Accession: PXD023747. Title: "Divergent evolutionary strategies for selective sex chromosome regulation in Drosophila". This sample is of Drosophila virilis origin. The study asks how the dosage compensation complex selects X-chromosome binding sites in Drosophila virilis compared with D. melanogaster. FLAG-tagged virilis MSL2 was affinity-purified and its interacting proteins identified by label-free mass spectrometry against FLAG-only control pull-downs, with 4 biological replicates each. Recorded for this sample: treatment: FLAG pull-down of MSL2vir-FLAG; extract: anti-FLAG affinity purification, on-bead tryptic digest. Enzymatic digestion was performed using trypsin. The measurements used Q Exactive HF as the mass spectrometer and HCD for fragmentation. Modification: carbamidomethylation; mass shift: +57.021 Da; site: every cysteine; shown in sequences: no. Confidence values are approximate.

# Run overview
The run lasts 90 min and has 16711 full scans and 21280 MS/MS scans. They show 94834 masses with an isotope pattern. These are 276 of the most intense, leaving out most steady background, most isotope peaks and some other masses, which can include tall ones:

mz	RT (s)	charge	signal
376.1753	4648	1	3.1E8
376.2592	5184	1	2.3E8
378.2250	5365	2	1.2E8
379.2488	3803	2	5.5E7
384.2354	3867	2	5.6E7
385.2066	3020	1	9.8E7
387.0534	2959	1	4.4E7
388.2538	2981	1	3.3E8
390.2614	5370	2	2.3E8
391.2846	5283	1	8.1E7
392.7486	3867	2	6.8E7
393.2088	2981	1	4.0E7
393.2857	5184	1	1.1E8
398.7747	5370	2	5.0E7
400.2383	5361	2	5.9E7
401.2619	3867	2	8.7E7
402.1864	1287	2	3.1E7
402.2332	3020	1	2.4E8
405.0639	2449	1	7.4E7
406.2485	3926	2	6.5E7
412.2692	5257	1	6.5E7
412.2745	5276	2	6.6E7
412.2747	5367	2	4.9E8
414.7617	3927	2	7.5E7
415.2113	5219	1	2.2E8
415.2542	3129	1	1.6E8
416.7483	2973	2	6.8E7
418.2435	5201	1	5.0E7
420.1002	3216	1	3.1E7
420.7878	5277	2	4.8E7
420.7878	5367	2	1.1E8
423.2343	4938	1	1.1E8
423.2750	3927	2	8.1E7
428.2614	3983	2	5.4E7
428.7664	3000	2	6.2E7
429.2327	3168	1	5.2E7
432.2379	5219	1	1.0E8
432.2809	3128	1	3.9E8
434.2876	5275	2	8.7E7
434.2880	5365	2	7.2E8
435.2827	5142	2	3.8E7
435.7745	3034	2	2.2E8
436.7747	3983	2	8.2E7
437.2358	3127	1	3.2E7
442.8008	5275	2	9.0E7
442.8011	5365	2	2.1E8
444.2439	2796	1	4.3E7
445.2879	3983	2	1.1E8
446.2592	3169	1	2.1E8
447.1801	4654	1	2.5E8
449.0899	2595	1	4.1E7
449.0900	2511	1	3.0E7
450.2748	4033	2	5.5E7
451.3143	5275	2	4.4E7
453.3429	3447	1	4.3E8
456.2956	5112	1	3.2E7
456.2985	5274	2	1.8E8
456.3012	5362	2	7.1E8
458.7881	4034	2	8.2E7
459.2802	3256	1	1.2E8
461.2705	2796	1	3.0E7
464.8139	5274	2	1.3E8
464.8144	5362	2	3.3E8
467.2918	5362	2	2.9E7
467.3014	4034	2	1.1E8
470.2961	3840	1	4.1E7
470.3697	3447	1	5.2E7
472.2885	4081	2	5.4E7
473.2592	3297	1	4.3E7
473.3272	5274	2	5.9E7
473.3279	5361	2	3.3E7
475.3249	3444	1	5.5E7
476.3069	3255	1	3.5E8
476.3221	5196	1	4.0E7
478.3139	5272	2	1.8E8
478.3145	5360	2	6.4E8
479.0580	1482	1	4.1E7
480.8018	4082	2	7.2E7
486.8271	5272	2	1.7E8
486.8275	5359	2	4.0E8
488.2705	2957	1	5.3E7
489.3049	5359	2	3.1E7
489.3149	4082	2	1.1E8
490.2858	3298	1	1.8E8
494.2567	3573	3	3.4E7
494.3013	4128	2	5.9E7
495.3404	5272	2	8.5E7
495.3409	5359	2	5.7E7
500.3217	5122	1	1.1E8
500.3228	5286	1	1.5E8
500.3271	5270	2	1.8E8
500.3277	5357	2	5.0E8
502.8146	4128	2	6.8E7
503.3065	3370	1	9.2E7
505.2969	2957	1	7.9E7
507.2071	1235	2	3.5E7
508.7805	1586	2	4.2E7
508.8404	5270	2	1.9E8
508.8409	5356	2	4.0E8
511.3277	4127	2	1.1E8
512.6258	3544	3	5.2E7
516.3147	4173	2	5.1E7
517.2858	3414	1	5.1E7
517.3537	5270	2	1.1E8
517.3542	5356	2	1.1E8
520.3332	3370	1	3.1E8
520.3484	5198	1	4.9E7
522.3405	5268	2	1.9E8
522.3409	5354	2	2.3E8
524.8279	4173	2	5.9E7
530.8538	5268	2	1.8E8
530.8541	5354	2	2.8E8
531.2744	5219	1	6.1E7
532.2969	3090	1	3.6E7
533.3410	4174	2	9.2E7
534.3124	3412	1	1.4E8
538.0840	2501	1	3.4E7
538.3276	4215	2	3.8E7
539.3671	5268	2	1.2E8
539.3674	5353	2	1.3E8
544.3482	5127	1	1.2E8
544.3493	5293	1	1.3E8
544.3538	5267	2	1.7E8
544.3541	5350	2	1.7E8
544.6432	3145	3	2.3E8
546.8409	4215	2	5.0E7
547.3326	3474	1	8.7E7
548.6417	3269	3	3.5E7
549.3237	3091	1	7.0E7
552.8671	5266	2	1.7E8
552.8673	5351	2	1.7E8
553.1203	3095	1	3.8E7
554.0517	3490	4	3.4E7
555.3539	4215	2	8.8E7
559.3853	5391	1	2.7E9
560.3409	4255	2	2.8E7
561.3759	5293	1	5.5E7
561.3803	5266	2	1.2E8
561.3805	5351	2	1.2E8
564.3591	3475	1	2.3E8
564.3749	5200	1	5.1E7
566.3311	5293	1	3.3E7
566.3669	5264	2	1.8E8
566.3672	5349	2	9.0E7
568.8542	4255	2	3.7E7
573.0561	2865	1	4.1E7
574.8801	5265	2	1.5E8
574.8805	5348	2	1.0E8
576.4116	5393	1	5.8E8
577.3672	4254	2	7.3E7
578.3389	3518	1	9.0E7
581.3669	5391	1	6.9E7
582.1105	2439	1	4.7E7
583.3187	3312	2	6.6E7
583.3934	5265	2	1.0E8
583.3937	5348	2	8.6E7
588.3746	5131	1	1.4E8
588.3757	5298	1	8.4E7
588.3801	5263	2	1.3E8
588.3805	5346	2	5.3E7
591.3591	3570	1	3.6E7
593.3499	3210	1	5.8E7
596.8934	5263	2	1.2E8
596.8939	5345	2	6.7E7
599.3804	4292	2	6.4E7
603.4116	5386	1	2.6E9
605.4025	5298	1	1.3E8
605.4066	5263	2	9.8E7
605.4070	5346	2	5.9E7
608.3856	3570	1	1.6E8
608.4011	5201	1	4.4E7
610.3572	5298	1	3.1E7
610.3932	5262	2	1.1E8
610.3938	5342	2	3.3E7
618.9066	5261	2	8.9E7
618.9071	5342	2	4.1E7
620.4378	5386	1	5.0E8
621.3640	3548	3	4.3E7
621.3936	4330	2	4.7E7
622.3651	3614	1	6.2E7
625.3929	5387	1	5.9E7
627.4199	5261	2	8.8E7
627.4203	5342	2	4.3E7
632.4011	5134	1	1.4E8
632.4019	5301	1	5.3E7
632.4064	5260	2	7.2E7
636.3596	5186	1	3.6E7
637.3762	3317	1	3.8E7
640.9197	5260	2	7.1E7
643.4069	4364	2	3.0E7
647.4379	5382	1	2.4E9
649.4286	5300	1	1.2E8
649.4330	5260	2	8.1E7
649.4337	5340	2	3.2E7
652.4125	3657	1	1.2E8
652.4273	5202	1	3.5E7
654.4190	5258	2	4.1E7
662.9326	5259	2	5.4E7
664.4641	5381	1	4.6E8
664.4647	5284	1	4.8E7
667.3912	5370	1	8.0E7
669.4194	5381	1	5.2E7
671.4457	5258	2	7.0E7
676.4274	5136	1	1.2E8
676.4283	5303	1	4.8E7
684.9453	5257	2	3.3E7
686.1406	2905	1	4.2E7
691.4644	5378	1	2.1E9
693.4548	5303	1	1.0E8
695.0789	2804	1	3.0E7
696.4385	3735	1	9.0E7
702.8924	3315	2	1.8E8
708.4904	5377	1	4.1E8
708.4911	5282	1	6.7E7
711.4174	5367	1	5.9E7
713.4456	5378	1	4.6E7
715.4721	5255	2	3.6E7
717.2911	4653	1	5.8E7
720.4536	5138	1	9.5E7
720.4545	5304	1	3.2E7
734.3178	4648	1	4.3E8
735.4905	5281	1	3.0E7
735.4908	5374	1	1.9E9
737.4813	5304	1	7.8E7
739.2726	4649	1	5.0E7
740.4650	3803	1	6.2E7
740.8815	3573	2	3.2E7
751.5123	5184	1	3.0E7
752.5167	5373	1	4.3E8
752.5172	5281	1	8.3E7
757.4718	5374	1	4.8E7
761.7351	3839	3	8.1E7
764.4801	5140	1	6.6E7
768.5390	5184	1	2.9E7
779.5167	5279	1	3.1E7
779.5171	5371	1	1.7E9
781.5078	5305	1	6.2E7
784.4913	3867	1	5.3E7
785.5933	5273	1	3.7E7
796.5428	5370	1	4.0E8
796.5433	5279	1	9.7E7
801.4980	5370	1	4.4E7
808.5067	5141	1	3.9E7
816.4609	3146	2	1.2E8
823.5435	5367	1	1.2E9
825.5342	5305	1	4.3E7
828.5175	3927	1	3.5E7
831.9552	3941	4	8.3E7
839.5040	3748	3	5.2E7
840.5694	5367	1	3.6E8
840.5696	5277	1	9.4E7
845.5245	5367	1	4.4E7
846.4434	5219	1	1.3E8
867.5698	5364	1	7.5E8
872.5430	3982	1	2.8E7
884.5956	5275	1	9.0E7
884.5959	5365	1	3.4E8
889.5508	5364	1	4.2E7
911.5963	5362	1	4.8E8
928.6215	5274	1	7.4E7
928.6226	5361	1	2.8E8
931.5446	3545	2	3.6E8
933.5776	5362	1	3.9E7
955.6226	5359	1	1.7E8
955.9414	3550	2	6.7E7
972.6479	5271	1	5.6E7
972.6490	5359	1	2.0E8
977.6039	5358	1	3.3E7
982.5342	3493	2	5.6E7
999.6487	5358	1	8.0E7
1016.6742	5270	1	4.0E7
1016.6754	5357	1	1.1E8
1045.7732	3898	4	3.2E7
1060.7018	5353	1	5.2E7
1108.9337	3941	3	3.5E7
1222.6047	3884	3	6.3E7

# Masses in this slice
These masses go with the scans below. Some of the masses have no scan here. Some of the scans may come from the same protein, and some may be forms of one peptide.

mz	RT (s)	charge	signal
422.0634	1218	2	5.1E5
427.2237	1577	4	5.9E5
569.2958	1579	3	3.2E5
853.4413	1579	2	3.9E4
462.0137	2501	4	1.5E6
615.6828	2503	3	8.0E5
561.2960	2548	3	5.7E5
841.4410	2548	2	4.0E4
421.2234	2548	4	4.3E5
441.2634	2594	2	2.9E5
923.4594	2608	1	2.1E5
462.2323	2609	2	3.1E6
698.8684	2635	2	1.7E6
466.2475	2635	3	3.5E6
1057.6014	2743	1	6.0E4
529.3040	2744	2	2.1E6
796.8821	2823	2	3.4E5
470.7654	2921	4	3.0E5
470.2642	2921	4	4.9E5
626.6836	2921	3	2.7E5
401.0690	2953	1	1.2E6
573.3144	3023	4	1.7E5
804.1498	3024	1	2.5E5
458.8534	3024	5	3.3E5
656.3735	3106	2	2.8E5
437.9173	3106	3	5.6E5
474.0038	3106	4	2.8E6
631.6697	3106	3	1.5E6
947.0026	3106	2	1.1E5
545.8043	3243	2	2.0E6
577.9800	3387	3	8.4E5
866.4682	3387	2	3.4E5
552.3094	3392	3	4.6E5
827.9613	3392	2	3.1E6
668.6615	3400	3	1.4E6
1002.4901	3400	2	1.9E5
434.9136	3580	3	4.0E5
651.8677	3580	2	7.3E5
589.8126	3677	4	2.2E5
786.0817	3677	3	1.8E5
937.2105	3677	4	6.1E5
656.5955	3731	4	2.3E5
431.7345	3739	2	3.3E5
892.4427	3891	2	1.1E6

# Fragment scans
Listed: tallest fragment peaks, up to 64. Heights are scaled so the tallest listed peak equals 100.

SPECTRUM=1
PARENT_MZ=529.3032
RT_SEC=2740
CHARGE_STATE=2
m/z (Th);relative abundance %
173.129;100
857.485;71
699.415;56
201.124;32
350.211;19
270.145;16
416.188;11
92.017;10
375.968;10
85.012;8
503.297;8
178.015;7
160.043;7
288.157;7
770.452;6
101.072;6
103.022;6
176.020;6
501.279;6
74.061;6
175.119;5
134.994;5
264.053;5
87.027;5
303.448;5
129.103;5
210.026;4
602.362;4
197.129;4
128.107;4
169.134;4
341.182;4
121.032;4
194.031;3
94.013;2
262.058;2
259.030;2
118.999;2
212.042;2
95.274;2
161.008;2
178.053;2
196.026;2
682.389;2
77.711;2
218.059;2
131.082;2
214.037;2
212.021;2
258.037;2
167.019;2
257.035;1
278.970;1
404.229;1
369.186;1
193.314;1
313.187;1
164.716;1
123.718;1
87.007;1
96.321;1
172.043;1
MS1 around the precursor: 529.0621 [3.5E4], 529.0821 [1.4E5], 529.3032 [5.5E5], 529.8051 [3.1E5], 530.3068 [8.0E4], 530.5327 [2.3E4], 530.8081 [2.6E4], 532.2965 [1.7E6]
Sequences that fit: {"TVSAPVVQTR": "99%"}
From: Uncharacterized protein (Dvir\GJ10887, B4M473)
Annotated peaks: 175.119 y1 +R, 404.229 y3 +QT, 503.297 y4 +V, 602.362 y5 +V, 699.415 y6 +P, 350.211 y6++, 770.452 y7 +A, 857.485 y8 +S, 201.124 b2 +TV, 288.157 b3 +S, 682.389 y6-NH3, 270.145 b3-H2O, 341.182 b4-H2O, 74.061 a1, 173.129 a2, 169.134 internal-PV-CO, 197.129 internal-PV, 101.072 Imm-Q

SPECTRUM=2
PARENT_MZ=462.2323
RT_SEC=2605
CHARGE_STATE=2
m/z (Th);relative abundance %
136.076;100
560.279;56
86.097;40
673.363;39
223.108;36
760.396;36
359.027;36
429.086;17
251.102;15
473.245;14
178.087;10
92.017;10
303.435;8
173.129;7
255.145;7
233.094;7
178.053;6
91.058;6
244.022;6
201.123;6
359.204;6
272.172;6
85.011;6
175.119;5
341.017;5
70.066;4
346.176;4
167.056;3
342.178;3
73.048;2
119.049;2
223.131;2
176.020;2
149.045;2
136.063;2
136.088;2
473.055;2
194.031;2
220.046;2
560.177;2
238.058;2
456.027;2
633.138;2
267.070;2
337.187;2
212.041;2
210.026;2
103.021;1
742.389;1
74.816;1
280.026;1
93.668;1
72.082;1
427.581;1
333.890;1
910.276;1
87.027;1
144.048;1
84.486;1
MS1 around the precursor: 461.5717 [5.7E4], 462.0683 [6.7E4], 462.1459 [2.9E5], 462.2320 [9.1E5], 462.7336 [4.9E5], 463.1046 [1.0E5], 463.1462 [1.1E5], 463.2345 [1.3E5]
Sequences that fit: {"YSLSNSPR": "99%"}
From: Uncharacterized protein (Dvir\GJ10887, B4M473)
Annotated peaks: 175.119 y1 +R, 272.172 y2 +P, 359.204 y3 +S, 473.245 y4 +N, 560.279 y5 +S, 673.363 y6 +L, 337.187 y6++, 760.396 y7 +S, 251.102 b2 +YS, 255.145 y2-NH3, 342.178 y3-NH3, 742.389 y7-H2O, 233.094 b2-H2O, 346.176 b3-H2O, 223.108 a2, 173.129 internal-SL-CO, 201.123 internal-SL, 70.066 Imm-P, 86.097 Imm-L/I, 136.076 Imm-Y

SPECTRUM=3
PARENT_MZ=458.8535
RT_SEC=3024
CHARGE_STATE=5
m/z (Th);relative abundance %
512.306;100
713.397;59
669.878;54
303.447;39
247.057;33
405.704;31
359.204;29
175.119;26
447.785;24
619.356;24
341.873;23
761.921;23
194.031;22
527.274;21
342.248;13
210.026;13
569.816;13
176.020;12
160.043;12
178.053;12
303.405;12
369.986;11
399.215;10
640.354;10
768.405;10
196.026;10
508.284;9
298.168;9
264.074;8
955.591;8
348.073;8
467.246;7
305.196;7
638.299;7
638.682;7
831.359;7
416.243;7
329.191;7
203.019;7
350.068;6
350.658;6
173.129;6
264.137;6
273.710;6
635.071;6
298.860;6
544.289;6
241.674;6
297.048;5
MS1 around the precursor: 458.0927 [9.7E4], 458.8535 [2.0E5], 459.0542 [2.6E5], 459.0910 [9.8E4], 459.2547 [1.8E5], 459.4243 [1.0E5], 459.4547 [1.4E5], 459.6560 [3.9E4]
Sequences that fit: {"IQRNQQPSTVDLRLEHLSR": "90%"}
From: Uncharacterized protein (Dvir\GJ10887, B4M473)
Annotated peaks: 175.119 y1 +R, 512.306 y8++, 341.873 y8+++, 569.816 y9++ +D, 619.356 y10++ +V, 669.878 y11++ +T, 713.397 y12++ +S, 761.921 y13++ +P, 508.284 y13+++, 640.354 b5, 768.405 b6 +Q, 527.274 b9++ +PST

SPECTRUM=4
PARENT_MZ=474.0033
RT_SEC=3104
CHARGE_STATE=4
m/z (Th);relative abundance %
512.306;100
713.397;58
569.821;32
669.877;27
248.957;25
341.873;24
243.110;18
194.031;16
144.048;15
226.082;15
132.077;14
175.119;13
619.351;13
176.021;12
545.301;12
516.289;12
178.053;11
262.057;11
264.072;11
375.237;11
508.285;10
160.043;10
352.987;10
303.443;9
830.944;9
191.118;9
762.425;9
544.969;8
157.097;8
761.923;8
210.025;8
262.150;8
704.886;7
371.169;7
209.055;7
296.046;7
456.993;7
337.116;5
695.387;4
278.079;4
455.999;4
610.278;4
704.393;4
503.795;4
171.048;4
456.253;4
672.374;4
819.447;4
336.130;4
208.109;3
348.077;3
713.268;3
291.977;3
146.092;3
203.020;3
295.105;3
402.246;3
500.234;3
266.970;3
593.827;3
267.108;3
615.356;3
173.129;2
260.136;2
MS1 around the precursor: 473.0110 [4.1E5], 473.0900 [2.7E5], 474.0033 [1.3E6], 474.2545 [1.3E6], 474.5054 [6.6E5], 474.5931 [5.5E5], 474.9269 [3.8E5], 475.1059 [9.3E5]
Compared with scan 3, this peptide measures about 397.25 Da lighter. The peaks in common include scan 3's y8++, y8+++, y9++, y10++, y11++, y12++, y13++ and y13+++. Shifted by that mass: that scan's b5 to 243.110 (b2 here).
Sequences that fit: {"NQQPSTVDLRLEHLSR": "99%"}
From: Uncharacterized protein (Dvir\GJ10887, B4M473)
Annotated peaks: 175.119 y1 +R, 262.150 y2 +S, 375.237 y3 +L, 512.306 y8++, 341.873 y8+++, 569.821 y9++ +D, 619.351 y10++ +V, 669.877 y11++ +T, 713.397 y12++ +S, 761.923 y13++ +P, 508.285 y13+++, 243.110 b2 +NQ, 371.169 b3 +Q, 503.795 y8-NH3++, 704.393 y12-H2O++, 704.886 y12-NH3++, 226.082 b2-NH3, 267.108 internal-EH, 500.234 internal-PSTVD, 762.425 y13++ M+1

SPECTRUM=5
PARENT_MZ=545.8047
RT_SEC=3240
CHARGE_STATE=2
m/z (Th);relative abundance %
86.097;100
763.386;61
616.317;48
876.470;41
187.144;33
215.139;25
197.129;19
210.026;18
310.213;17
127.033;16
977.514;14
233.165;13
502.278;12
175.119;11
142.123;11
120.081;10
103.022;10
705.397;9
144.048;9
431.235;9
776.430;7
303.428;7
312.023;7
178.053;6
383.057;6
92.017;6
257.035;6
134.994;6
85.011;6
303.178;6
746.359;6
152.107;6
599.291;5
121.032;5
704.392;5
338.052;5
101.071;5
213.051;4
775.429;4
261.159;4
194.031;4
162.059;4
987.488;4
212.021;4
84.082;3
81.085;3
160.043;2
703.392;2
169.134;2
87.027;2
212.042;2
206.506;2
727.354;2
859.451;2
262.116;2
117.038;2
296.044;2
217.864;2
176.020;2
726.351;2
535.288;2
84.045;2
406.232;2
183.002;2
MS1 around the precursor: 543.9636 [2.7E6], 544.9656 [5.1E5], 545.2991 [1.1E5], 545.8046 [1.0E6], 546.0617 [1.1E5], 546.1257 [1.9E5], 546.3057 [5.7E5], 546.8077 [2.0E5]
Sequences that fit: {"LTLFNAQQR": "99%"}
From: Uncharacterized protein (Dvir\GJ10887, B4M473)
Annotated peaks: 175.119 y1 +R, 303.178 y2 +Q, 431.235 y3 +Q, 502.278 y4 +A, 616.317 y5 +N, 763.386 y6 +F, 876.470 y7 +L, 977.514 y8 +T, 215.139 b2 +LT, 599.291 y5-NH3, 746.359 y6-NH3, 859.451 y7-NH3, 197.129 b2-H2O, 310.213 b3-H2O, 187.144 a2, 233.165 internal-LF-CO, 261.159 internal-LF, 262.116 internal-FN, 84.045 Imm-Q-NH3, 86.097 Imm-L/I, 101.071 Imm-Q, 120.081 Imm-F

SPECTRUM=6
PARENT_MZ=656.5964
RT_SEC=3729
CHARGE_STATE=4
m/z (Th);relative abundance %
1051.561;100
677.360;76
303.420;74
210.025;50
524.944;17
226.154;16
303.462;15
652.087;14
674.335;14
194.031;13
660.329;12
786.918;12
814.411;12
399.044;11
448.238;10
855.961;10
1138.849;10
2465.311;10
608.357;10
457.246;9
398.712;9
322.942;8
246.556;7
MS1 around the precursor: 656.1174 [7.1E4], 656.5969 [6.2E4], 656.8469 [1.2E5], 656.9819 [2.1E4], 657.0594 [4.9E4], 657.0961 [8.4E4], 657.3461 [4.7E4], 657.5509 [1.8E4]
Sequences that fit: {"(-17.03)-QRLNLSQLDPKTFADVHSSGLASR": "90%"}
From: Uncharacterized protein (Dvir\GJ10887, B4M473)
Annotated peaks: 677.360 y7, 814.411 y8 +H, 457.246 y9++ +V, 674.335 y13++, 786.918 y15++ +PK, 524.944 y15+++, 608.357 b5, 1051.561 b9, 855.961 b15++, 660.329 y7-NH3, 398.712 y8-H2O++, 448.238 y9-H2O++, 652.087 precursor-H2O++++, 226.154 internal-PK

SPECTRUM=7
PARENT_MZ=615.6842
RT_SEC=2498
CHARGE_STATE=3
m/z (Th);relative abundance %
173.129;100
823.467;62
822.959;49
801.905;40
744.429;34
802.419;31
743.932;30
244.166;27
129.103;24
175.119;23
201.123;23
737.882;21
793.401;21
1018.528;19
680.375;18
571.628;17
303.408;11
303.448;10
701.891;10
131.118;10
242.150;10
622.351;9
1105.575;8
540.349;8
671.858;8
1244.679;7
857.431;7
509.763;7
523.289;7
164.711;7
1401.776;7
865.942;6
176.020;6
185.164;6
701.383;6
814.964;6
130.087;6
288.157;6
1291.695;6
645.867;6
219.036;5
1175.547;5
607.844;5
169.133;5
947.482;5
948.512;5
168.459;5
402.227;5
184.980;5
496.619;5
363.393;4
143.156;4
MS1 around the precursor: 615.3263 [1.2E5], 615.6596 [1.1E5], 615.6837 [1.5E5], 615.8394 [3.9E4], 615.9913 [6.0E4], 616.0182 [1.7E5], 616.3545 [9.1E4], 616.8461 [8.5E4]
Relative to scan 1, the neutral mass is about 787.44 Da heavier. Recurring here: scan 1's b2 and b3. Shifted by that mass, divided by the ion's charge: scan 1's y6++ to 743.932 (y13++ here).
Sequences that fit: {"TVSAPVVQTRHEPAKPK": "90%"}
From: Uncharacterized protein (Dvir\GJ10887, B4M473)
Annotated peaks: 244.166 y2 +PK, 540.349 y5 +PAK, 645.867 y11++, 743.932 y13++ +PV, 822.959 y15++ +SA, 201.123 b2 +TV, 288.157 b3 +S, 129.103 y1-H2O, 130.087 y1-NH3, 173.129 a2, 744.429 y13++ M+1, 823.467 y15++ M+1

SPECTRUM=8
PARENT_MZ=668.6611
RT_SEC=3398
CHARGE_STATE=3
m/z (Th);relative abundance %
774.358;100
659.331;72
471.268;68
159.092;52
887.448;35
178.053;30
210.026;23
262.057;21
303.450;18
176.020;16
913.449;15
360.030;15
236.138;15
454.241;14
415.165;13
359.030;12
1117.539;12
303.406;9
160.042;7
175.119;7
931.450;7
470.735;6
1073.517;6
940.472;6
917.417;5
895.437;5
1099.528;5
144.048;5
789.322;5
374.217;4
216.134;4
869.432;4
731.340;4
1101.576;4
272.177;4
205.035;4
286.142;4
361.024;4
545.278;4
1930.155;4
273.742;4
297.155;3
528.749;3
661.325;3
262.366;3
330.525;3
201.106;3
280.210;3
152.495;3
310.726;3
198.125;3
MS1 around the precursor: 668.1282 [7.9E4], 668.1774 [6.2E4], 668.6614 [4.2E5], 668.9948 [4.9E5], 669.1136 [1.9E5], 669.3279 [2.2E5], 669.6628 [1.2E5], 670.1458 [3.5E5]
Sequences that fit: {"LSKPMADSTWIDGMPARQ": "90%"}
From: Uncharacterized protein (Dvir\GJ10887, B4M473)
Annotated peaks: 374.217 y3 +ARQ, 471.268 y4 +P, 236.138 y4++, 659.331 y6 +GM, 774.358 y7 +D, 887.448 y8 +I, 1073.517 y9 +W, 931.450 b9, 1117.539 b10 +W, 454.241 y4-NH3, 869.432 y8-H2O, 528.749 y9-NH3++, 913.449 b9-H2O, 1099.528 b10-H2O, 198.125 internal-SK-H2O, 216.134 internal-SK, 286.142 internal-IDG, 415.165 internal-PMAD, 159.092 Imm-W

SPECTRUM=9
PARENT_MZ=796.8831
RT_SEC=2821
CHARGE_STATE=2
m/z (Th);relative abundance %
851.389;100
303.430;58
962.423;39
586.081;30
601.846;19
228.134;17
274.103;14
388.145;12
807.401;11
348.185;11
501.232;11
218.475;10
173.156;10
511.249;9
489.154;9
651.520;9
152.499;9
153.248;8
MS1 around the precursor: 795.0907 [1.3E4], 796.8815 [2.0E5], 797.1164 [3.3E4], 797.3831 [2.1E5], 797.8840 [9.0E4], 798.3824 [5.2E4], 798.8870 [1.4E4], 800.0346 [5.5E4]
Sequences that fit: {"INSGEIQPNEYNSK": "90%"}
From: Uncharacterized protein (Dvir\GJ10887, B4M473)
Annotated peaks: 348.185 y3 +NSK, 511.249 y4 +Y, 851.389 y7 +PNE, 228.134 b2 +IN, 501.232 b5 +SGE, 962.423 y8-NH3, 274.103 internal-SGE, 388.145 internal-NSGE

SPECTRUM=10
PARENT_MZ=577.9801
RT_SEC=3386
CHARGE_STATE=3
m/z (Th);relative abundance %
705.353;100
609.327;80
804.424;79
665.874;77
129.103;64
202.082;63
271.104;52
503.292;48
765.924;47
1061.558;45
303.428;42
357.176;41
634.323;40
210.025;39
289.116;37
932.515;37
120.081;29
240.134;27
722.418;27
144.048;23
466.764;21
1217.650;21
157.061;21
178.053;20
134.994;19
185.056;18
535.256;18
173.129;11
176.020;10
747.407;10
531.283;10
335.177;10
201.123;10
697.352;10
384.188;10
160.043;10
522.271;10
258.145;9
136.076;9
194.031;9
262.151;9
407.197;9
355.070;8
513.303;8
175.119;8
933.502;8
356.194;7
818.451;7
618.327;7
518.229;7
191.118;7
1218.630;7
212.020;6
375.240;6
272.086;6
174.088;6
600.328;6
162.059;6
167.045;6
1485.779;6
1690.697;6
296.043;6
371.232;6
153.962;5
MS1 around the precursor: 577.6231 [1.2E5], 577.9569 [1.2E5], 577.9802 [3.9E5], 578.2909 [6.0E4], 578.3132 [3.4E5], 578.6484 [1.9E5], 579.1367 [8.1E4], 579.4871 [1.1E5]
Sequences that fit: {"SNSLLGVEKVSDQLSR": "99%"}
From: Uncharacterized protein (Dvir\GJ10887, B4M473)
Annotated peaks: 175.119 y1 +R, 262.151 y2 +S, 375.240 y3 +L, 503.292 y4 +Q, 618.327 y5 +D, 705.353 y6 +S, 804.424 y7 +V, 932.515 y8 +K, 466.764 y8++, 1061.558 y9 +E, 531.283 y9++, 1217.650 y11 +GV, 609.327 y11++, 665.874 y12++ +L, 722.418 y13++ +L, 765.924 y14++ +S, 202.082 b2 +SN, 289.116 b3 +S, 522.271 y9-H2O++, 600.328 y11-H2O++, 185.056 b2-NH3, 271.104 b3-H2O, 272.086 b3-NH3, 384.188 b4-H2O, 174.088 a2, 173.129 internal-SL-CO, 201.123 internal-SL, 240.134 internal-EK-H2O, 258.145 internal-EK, 357.176 internal-DQL, 371.232 internal-SLLG

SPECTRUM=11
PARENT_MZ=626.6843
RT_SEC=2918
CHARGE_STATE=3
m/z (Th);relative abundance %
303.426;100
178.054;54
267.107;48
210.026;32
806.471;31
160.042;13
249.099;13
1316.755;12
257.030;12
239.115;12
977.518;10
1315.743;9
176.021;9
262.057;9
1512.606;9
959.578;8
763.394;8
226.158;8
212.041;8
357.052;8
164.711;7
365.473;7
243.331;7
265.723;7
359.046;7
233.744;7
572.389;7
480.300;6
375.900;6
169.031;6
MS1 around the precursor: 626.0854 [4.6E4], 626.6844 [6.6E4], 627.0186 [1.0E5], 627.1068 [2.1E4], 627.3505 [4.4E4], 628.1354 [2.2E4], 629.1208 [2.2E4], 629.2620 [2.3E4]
Sequences that fit: {"HEPAKPKLTLFNAQQR": "90%"}
From: Uncharacterized protein (Dvir\GJ10887, B4M473)
Annotated peaks: 763.394 y6, 977.518 y8 +TL, 1315.743 y11 +PKL, 806.471 y14++ +PAK, 267.107 b2 +HE, 249.099 b2-H2O, 239.115 a2, 1316.755 y11 M+1

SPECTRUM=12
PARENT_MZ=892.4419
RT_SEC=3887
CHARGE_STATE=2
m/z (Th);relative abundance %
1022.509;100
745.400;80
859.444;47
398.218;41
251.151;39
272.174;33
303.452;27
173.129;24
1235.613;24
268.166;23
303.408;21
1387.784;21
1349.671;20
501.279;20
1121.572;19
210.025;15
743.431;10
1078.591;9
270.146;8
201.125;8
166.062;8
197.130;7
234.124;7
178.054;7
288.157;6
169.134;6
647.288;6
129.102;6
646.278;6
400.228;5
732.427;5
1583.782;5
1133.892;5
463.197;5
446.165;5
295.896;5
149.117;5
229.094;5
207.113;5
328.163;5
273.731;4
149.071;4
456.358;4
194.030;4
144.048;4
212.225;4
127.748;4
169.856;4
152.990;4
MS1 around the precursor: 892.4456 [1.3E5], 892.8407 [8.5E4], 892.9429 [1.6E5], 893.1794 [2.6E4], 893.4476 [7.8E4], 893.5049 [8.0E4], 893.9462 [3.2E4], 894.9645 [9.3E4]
Sequences that fit: {"SISFNNVYNPFTQPR": "99%"}
From: Uncharacterized protein (Dvir\GJ10887, B4M473)
Annotated peaks: 272.174 y2 +PR, 400.228 y3 +Q, 501.279 y4 +T, 745.400 y6 +PF, 859.444 y7 +N, 1022.509 y8 +Y, 1121.572 y9 +V, 1235.613 y10 +N, 1349.671 y11 +N, 1583.782 y13 +SF, 201.125 b2 +SI, 288.157 b3 +S, 270.146 b3-H2O, 646.278 b6-NH3, 173.129 a2, 229.094 internal-NN, 328.163 internal-NNV, 463.197 internal-SFNN

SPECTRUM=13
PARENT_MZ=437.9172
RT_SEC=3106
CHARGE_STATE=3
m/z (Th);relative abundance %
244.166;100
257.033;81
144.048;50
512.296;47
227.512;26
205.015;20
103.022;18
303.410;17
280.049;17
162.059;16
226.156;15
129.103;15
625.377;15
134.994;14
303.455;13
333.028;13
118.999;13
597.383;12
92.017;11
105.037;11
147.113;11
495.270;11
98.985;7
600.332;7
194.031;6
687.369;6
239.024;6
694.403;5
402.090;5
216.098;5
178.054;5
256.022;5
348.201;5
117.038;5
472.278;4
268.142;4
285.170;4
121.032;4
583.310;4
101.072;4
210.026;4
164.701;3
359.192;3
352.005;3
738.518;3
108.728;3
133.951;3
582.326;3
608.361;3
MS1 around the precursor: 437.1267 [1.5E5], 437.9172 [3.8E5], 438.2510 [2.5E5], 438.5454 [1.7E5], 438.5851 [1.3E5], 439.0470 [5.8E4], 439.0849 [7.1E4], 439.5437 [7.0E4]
Sequences that fit: {"QRLNLSQLDPK": "99%"}
From: Uncharacterized protein (Dvir\GJ10887, B4M473)
Annotated peaks: 147.113 y1 +K, 244.166 y2 +P, 359.192 y3 +D, 472.278 y4 +L, 600.332 y5 +Q, 687.369 y6 +S, 285.170 b2 +QR, 512.296 b4 +LN, 625.377 b5 +L, 129.103 y1-H2O, 226.156 y2-H2O, 582.326 y5-H2O, 268.142 b2-NH3, 495.270 b4-NH3, 608.361 b5-NH3, 694.403 b6-H2O, 348.201 b6-NH3++, 101.072 a1, 597.383 a5

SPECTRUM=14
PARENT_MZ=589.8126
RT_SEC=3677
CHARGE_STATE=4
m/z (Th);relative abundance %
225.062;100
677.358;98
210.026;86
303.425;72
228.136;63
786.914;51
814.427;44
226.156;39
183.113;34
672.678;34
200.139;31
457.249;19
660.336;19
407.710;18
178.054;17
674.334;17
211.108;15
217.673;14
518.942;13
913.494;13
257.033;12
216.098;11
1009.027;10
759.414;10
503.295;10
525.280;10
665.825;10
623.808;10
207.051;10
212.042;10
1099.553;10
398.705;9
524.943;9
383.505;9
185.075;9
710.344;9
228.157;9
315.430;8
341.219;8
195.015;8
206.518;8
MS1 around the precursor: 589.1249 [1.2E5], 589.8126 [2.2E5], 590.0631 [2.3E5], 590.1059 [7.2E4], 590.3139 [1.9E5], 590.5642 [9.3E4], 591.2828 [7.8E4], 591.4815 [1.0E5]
Against scan 6, the neutral mass is about 267.14 Da lighter. Recurring here: scan 6's y7, y8, y9++, y13++, y15++ and y15+++. Shifted by that mass: that scan's b5 to 341.219 (b3 here).
Sequences that fit: {"LNLSQLDPKTFADVHSSGLASR": "90%"}
From: Uncharacterized protein (Dvir\GJ10887, B4M473)
Annotated peaks: 503.295 y5, 677.358 y7 +SS, 814.427 y8 +H, 407.710 y8++, 913.494 y9 +V, 457.249 y9++, 1099.553 y11 +AD, 623.808 y12++ +F, 674.334 y13++ +T, 786.914 y15++ +PK, 524.943 y15+++, 672.678 y19+++, 228.136 b2 +LN, 341.219 b3 +L, 660.336 y7-NH3, 398.705 y8-H2O++, 665.825 y13-NH3++, 211.108 b2-NH3, 200.139 a2, 216.098 internal-SQ, 226.156 internal-PK, 525.280 y15+++ M+1

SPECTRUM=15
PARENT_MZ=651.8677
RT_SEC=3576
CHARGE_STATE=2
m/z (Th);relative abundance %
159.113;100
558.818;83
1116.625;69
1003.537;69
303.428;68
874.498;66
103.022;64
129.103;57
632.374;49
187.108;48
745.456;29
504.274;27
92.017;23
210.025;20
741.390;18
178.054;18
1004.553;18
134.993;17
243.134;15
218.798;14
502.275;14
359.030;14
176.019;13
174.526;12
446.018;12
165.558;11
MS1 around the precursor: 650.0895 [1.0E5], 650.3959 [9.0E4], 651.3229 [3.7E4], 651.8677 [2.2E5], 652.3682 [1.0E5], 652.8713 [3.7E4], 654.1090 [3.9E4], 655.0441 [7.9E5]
Sequences that fit: {"SVLEELKEISR": "99%"}
From: Uncharacterized protein (Dvir\GJ10887, B4M473)
Annotated peaks: 504.274 y4, 632.374 y5 +K, 745.456 y6 +L, 874.498 y7 +E, 1003.537 y8 +E, 502.275 y8++, 1116.625 y9 +L, 558.818 y9++, 187.108 b2 +SV, 159.113 a2, 243.134 internal-LE

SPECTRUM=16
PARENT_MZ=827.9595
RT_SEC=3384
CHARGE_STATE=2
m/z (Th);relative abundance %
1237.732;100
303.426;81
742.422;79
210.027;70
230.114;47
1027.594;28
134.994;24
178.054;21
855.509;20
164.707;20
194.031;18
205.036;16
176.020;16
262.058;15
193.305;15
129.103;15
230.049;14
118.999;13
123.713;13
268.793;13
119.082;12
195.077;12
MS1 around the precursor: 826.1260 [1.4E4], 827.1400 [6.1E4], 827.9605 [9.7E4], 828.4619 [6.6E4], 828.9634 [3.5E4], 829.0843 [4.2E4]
Sequences that fit: {"TQSTPITALPVTAAQR": "90%"}
From: Uncharacterized protein (Dvir\GJ10887, B4M473)
Annotated peaks: 742.422 y7, 855.509 y8 +L, 1027.594 y10 +TA, 1237.732 y12 +PI, 230.114 b2 +TQ

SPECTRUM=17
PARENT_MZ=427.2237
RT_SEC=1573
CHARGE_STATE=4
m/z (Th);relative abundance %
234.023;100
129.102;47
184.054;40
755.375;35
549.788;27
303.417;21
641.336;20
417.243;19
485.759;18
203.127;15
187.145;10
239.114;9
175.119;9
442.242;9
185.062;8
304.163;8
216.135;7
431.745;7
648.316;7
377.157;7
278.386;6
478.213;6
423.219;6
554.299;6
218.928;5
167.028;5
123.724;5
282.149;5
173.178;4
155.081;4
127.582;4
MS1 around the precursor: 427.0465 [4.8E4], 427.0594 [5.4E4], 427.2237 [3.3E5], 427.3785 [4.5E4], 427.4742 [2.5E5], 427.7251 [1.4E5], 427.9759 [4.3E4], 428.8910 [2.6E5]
Sequences that fit: {"QQHTLGASKNSHLER": "99%"}
From: Uncharacterized protein (Dvir\GJ10887, B4M473)
Annotated peaks: 175.119 y1 +R, 304.163 y2 +E, 417.243 y3 +L, 641.336 y5 +SH, 755.375 y6 +N, 442.242 y7++ +K, 485.759 y8++ +S, 549.788 y10++ +GA, 239.114 b2-H2O, 377.157 b3-NH3, 648.316 b6-NH3

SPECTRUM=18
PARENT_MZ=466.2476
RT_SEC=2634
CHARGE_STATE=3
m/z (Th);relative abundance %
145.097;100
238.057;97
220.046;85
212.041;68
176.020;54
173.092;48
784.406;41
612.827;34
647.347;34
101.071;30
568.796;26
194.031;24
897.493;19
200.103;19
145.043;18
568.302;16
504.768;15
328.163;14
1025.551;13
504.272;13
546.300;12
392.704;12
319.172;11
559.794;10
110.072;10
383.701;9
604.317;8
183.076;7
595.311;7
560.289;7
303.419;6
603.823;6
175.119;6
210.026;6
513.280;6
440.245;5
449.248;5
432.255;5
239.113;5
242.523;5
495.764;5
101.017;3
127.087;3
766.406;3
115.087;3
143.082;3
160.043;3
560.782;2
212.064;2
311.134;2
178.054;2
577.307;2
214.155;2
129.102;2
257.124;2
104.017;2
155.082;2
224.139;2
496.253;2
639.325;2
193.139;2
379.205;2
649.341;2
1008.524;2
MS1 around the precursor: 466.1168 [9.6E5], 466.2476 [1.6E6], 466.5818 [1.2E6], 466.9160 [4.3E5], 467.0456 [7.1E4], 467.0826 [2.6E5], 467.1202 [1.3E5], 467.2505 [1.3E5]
Sequences that fit: {"TAAQQLHTNLGSR": "99%"}
From: Uncharacterized protein (Dvir\GJ10887, B4M473)
Annotated peaks: 175.119 y1 +R, 319.172 y3 +GS, 432.255 y4 +L, 546.300 y5 +N, 647.347 y6 +T, 784.406 y7 +H, 392.704 y7++, 897.493 y8 +L, 449.248 y8++, 1025.551 y9 +Q, 513.280 y9++, 577.307 y10++ +Q, 612.827 y11++ +A, 173.092 b2 +TA, 568.302 b11++, 383.701 y7-H2O++, 440.245 y8-H2O++, 1008.524 y9-NH3, 504.272 y9-H2O++, 504.768 y9-NH3++, 568.796 y10-NH3++, 603.823 y11-H2O++, 604.317 y11-NH3++, 155.082 b2-H2O, 145.097 a2, 115.087 internal-AA-CO, 143.082 internal-AA, 200.103 internal-AQ, 239.113 internal-HT, 257.124 internal-QQ, 328.163 internal-AQQ, 101.071 Imm-Q, 110.072 Imm-H

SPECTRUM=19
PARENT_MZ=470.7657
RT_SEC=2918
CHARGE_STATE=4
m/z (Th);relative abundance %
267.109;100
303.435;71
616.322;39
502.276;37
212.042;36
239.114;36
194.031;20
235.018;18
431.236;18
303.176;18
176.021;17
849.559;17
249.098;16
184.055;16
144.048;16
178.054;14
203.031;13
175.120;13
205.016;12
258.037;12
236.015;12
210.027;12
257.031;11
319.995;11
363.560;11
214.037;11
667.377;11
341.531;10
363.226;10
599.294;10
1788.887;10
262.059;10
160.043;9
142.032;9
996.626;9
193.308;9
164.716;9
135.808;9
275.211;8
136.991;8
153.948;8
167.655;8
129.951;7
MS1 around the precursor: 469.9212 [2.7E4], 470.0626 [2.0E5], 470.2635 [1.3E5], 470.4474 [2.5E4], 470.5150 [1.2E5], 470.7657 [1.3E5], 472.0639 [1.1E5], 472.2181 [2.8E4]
Sequences that fit: {"HEPAKPKLTLFNAQQR isolated at M+2": "90%"}
From: Uncharacterized protein (Dvir\GJ10887, B4M473)
Annotated peaks: 175.120 y1 +R, 303.176 y2 +Q, 431.236 y3 +Q, 502.276 y4 +A, 616.322 y5 +N, 267.109 b2 +HE, 599.294 y5-NH3, 249.098 b2-H2O, 239.114 a2

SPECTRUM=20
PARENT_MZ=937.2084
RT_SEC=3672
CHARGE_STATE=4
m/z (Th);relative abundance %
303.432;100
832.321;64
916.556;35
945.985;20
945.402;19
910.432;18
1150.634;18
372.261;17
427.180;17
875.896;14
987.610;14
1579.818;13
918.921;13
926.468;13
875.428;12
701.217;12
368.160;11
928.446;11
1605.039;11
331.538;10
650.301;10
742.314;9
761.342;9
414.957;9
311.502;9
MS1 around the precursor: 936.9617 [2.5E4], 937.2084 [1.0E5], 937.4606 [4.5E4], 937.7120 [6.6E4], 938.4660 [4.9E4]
Sequences that fit: {"QQQQQERQLEQDLDSPDVDANEYAGIQFVKPK isolated at M+1": "50%"}
From: Uncharacterized protein (Dvir\GJ10887, B4M473), if the peptide is right
Annotated peaks: 372.261 y3 +KPK, 916.556 y8, 987.610 y9 +A, 1579.818 y14, 945.985 y17++ +PDV, 368.160 b3-NH3, 875.428 b14-H2O++, 875.896 b14-NH3++, 918.921 b15-H2O++, 427.180 internal-PDVD

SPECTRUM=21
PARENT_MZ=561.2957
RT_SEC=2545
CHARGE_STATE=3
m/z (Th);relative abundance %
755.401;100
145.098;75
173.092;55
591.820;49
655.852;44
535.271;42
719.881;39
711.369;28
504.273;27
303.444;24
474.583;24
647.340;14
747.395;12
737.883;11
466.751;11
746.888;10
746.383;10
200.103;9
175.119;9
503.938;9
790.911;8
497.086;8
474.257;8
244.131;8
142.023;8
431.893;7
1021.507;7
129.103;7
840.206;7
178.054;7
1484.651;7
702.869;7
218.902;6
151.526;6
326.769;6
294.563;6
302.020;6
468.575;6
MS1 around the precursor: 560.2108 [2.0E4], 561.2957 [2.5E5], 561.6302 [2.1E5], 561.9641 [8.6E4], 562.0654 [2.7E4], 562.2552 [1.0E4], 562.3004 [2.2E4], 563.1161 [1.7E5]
Against scan 18, this peptide measures about 285.14 Da heavier. Recurring here: that scan's b2 and y1. Moved by the same mass, divided by the ion's charge: scan 18's y7++ to 535.271 (y9++ here), y8++ to 591.820 (y10++ here), y9++ to 655.852 (y11++ here), y10++ to 719.881 (y12++ here), y11++ to 755.401 (y13++ here).
Sequences that fit: {"TAAQQLHTNLGSRER": "99%"}
From: Uncharacterized protein (Dvir\GJ10887, B4M473)
Annotated peaks: 175.119 y1 +R, 466.751 y8++, 535.271 y9++ +H, 591.820 y10++ +L, 655.852 y11++ +Q, 719.881 y12++ +Q, 755.401 y13++ +A, 503.938 y13+++, 790.911 y14++ +A, 173.092 b2 +TA, 244.131 b3 +A, 647.340 y11-NH3++, 711.369 y12-NH3++, 746.383 y13-H2O++, 746.888 y13-NH3++, 145.098 a2, 200.103 internal-AQ, 747.395 y13-NH3++ M+1

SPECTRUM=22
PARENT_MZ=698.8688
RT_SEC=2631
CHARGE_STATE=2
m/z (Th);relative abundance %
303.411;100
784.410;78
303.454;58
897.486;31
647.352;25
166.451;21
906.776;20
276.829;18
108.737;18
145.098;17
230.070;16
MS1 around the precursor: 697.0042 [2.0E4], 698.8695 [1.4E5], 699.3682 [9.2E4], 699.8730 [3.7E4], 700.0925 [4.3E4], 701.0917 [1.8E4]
The same neutral mass as scan 18, in a different charge state and at about the same time. Recurring here: scan 18's y6, y7 and y8.
Sequences that fit: {"TAAQQLHTNLGSR": "90%"}
From: Uncharacterized protein (Dvir\GJ10887, B4M473)
Annotated peaks: 647.352 y6, 784.410 y7 +H, 897.486 y8 +L, 145.098 a2

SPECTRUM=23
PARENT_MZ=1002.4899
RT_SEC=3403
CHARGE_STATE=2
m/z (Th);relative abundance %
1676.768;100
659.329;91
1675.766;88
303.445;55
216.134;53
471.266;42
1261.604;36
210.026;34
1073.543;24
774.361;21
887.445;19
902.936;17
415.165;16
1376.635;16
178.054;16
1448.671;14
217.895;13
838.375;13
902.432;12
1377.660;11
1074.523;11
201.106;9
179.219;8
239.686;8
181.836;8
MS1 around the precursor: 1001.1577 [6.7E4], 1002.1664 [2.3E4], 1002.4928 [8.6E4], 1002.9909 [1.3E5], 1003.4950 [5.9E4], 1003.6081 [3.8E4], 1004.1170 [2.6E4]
Same neutral mass as scan 8, at another charge and at about the same time. Shared peaks include scan 8's y4, y6, y7 and y8.
Sequences that fit: {"LSKPMADSTWIDGMPARQ": "90%"}
From: Uncharacterized protein (Dvir\GJ10887, B4M473)
Annotated peaks: 471.266 y4, 659.329 y6 +GM, 774.361 y7 +D, 887.445 y8 +I, 1261.604 y11 +STW, 1376.635 y12 +D, 1675.766 y15 +PMA, 838.375 y15++, 902.432 y16++ +K, 216.134 internal-SK, 415.165 internal-PMAD, 902.936 y16++ M+1, 1676.768 y15 M+1

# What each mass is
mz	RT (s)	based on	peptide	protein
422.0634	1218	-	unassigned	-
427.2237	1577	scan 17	QQHTLGASKNSHLER	Uncharacterized protein (B4M473)
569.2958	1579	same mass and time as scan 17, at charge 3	QQHTLGASKNSHLER	Uncharacterized protein (B4M473)
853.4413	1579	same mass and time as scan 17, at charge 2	QQHTLGASKNSHLER	Uncharacterized protein (B4M473)
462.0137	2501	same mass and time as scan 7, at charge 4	TVSAPVVQTRHEPAKPK	Uncharacterized protein (B4M473)
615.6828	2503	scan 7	TVSAPVVQTRHEPAKPK	Uncharacterized protein (B4M473)
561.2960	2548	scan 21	TAAQQLHTNLGSRER	Uncharacterized protein (B4M473)
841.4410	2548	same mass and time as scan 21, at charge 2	TAAQQLHTNLGSRER	Uncharacterized protein (B4M473)
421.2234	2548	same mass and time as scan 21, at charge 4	TAAQQLHTNLGSRER	Uncharacterized protein (B4M473)
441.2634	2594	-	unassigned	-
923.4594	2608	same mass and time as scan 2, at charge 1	YSLSNSPR	Uncharacterized protein (B4M473)
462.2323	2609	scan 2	YSLSNSPR	Uncharacterized protein (B4M473)
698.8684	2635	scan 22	TAAQQLHTNLGSR	Uncharacterized protein (B4M473)
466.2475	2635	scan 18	TAAQQLHTNLGSR	Uncharacterized protein (B4M473)
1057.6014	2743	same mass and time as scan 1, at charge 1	TVSAPVVQTR	Uncharacterized protein (B4M473)
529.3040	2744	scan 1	TVSAPVVQTR	Uncharacterized protein (B4M473)
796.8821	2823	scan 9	INSGEIQPNEYNSK	Uncharacterized protein (B4M473)
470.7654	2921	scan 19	HEPAKPKLTLFNAQQR isolated at M+2	Uncharacterized protein (B4M473)
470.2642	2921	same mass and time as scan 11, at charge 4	HEPAKPKLTLFNAQQR	Uncharacterized protein (B4M473)
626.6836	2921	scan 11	HEPAKPKLTLFNAQQR	Uncharacterized protein (B4M473)
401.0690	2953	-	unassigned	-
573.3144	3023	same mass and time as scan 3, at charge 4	IQRNQQPSTVDLRLEHLSR	Uncharacterized protein (B4M473)
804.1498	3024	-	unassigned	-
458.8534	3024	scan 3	IQRNQQPSTVDLRLEHLSR	Uncharacterized protein (B4M473)
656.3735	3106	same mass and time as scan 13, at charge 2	QRLNLSQLDPK	Uncharacterized protein (B4M473)
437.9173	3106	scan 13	QRLNLSQLDPK	Uncharacterized protein (B4M473)
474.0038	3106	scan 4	NQQPSTVDLRLEHLSR	Uncharacterized protein (B4M473)
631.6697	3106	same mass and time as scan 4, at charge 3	NQQPSTVDLRLEHLSR	Uncharacterized protein (B4M473)
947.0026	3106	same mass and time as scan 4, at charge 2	NQQPSTVDLRLEHLSR	Uncharacterized protein (B4M473)
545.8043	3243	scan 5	LTLFNAQQR	Uncharacterized protein (B4M473)
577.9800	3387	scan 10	SNSLLGVEKVSDQLSR	Uncharacterized protein (B4M473)
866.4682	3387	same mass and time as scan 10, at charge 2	SNSLLGVEKVSDQLSR	Uncharacterized protein (B4M473)
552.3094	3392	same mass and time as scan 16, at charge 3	TQSTPITALPVTAAQR	Uncharacterized protein (B4M473)
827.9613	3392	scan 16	TQSTPITALPVTAAQR	Uncharacterized protein (B4M473)
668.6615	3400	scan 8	LSKPMADSTWIDGMPARQ	Uncharacterized protein (B4M473)
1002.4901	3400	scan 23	LSKPMADSTWIDGMPARQ	Uncharacterized protein (B4M473)
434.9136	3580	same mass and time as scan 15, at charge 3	SVLEELKEISR	Uncharacterized protein (B4M473)
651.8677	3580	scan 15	SVLEELKEISR	Uncharacterized protein (B4M473)
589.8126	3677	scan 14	LNLSQLDPKTFADVHSSGLASR	Uncharacterized protein (B4M473)
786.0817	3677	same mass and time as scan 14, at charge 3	LNLSQLDPKTFADVHSSGLASR	Uncharacterized protein (B4M473)
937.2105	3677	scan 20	QQQQQERQLEQDLDSPDVDANEYAGIQFVKPK isolated at M+1 (only a guess)	Uncharacterized protein (B4M473), if the peptide is right
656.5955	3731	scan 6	(-17.03)-QRLNLSQLDPKTFADVHSSGLASR	Uncharacterized protein (B4M473)
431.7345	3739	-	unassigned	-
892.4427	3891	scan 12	SISFNNVYNPFTQPR	Uncharacterized protein (B4M473)

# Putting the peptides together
- Scans 1, 2, 3, 4, 5, 6, 7, 8, 9, 10, 11, 12, 13, 14, 15, 16, 17, 18, 19, 21, 22 and 23: 19 peptides of Uncharacterized protein (Dvir\GJ10887, B4M473). These scans cover residues 5-30, 32-46, 83-106, 121-135, 177-192, 212-222, 225-238, 410-470 and 503-517 of its 1031 residues. Scan 20 may belong here too.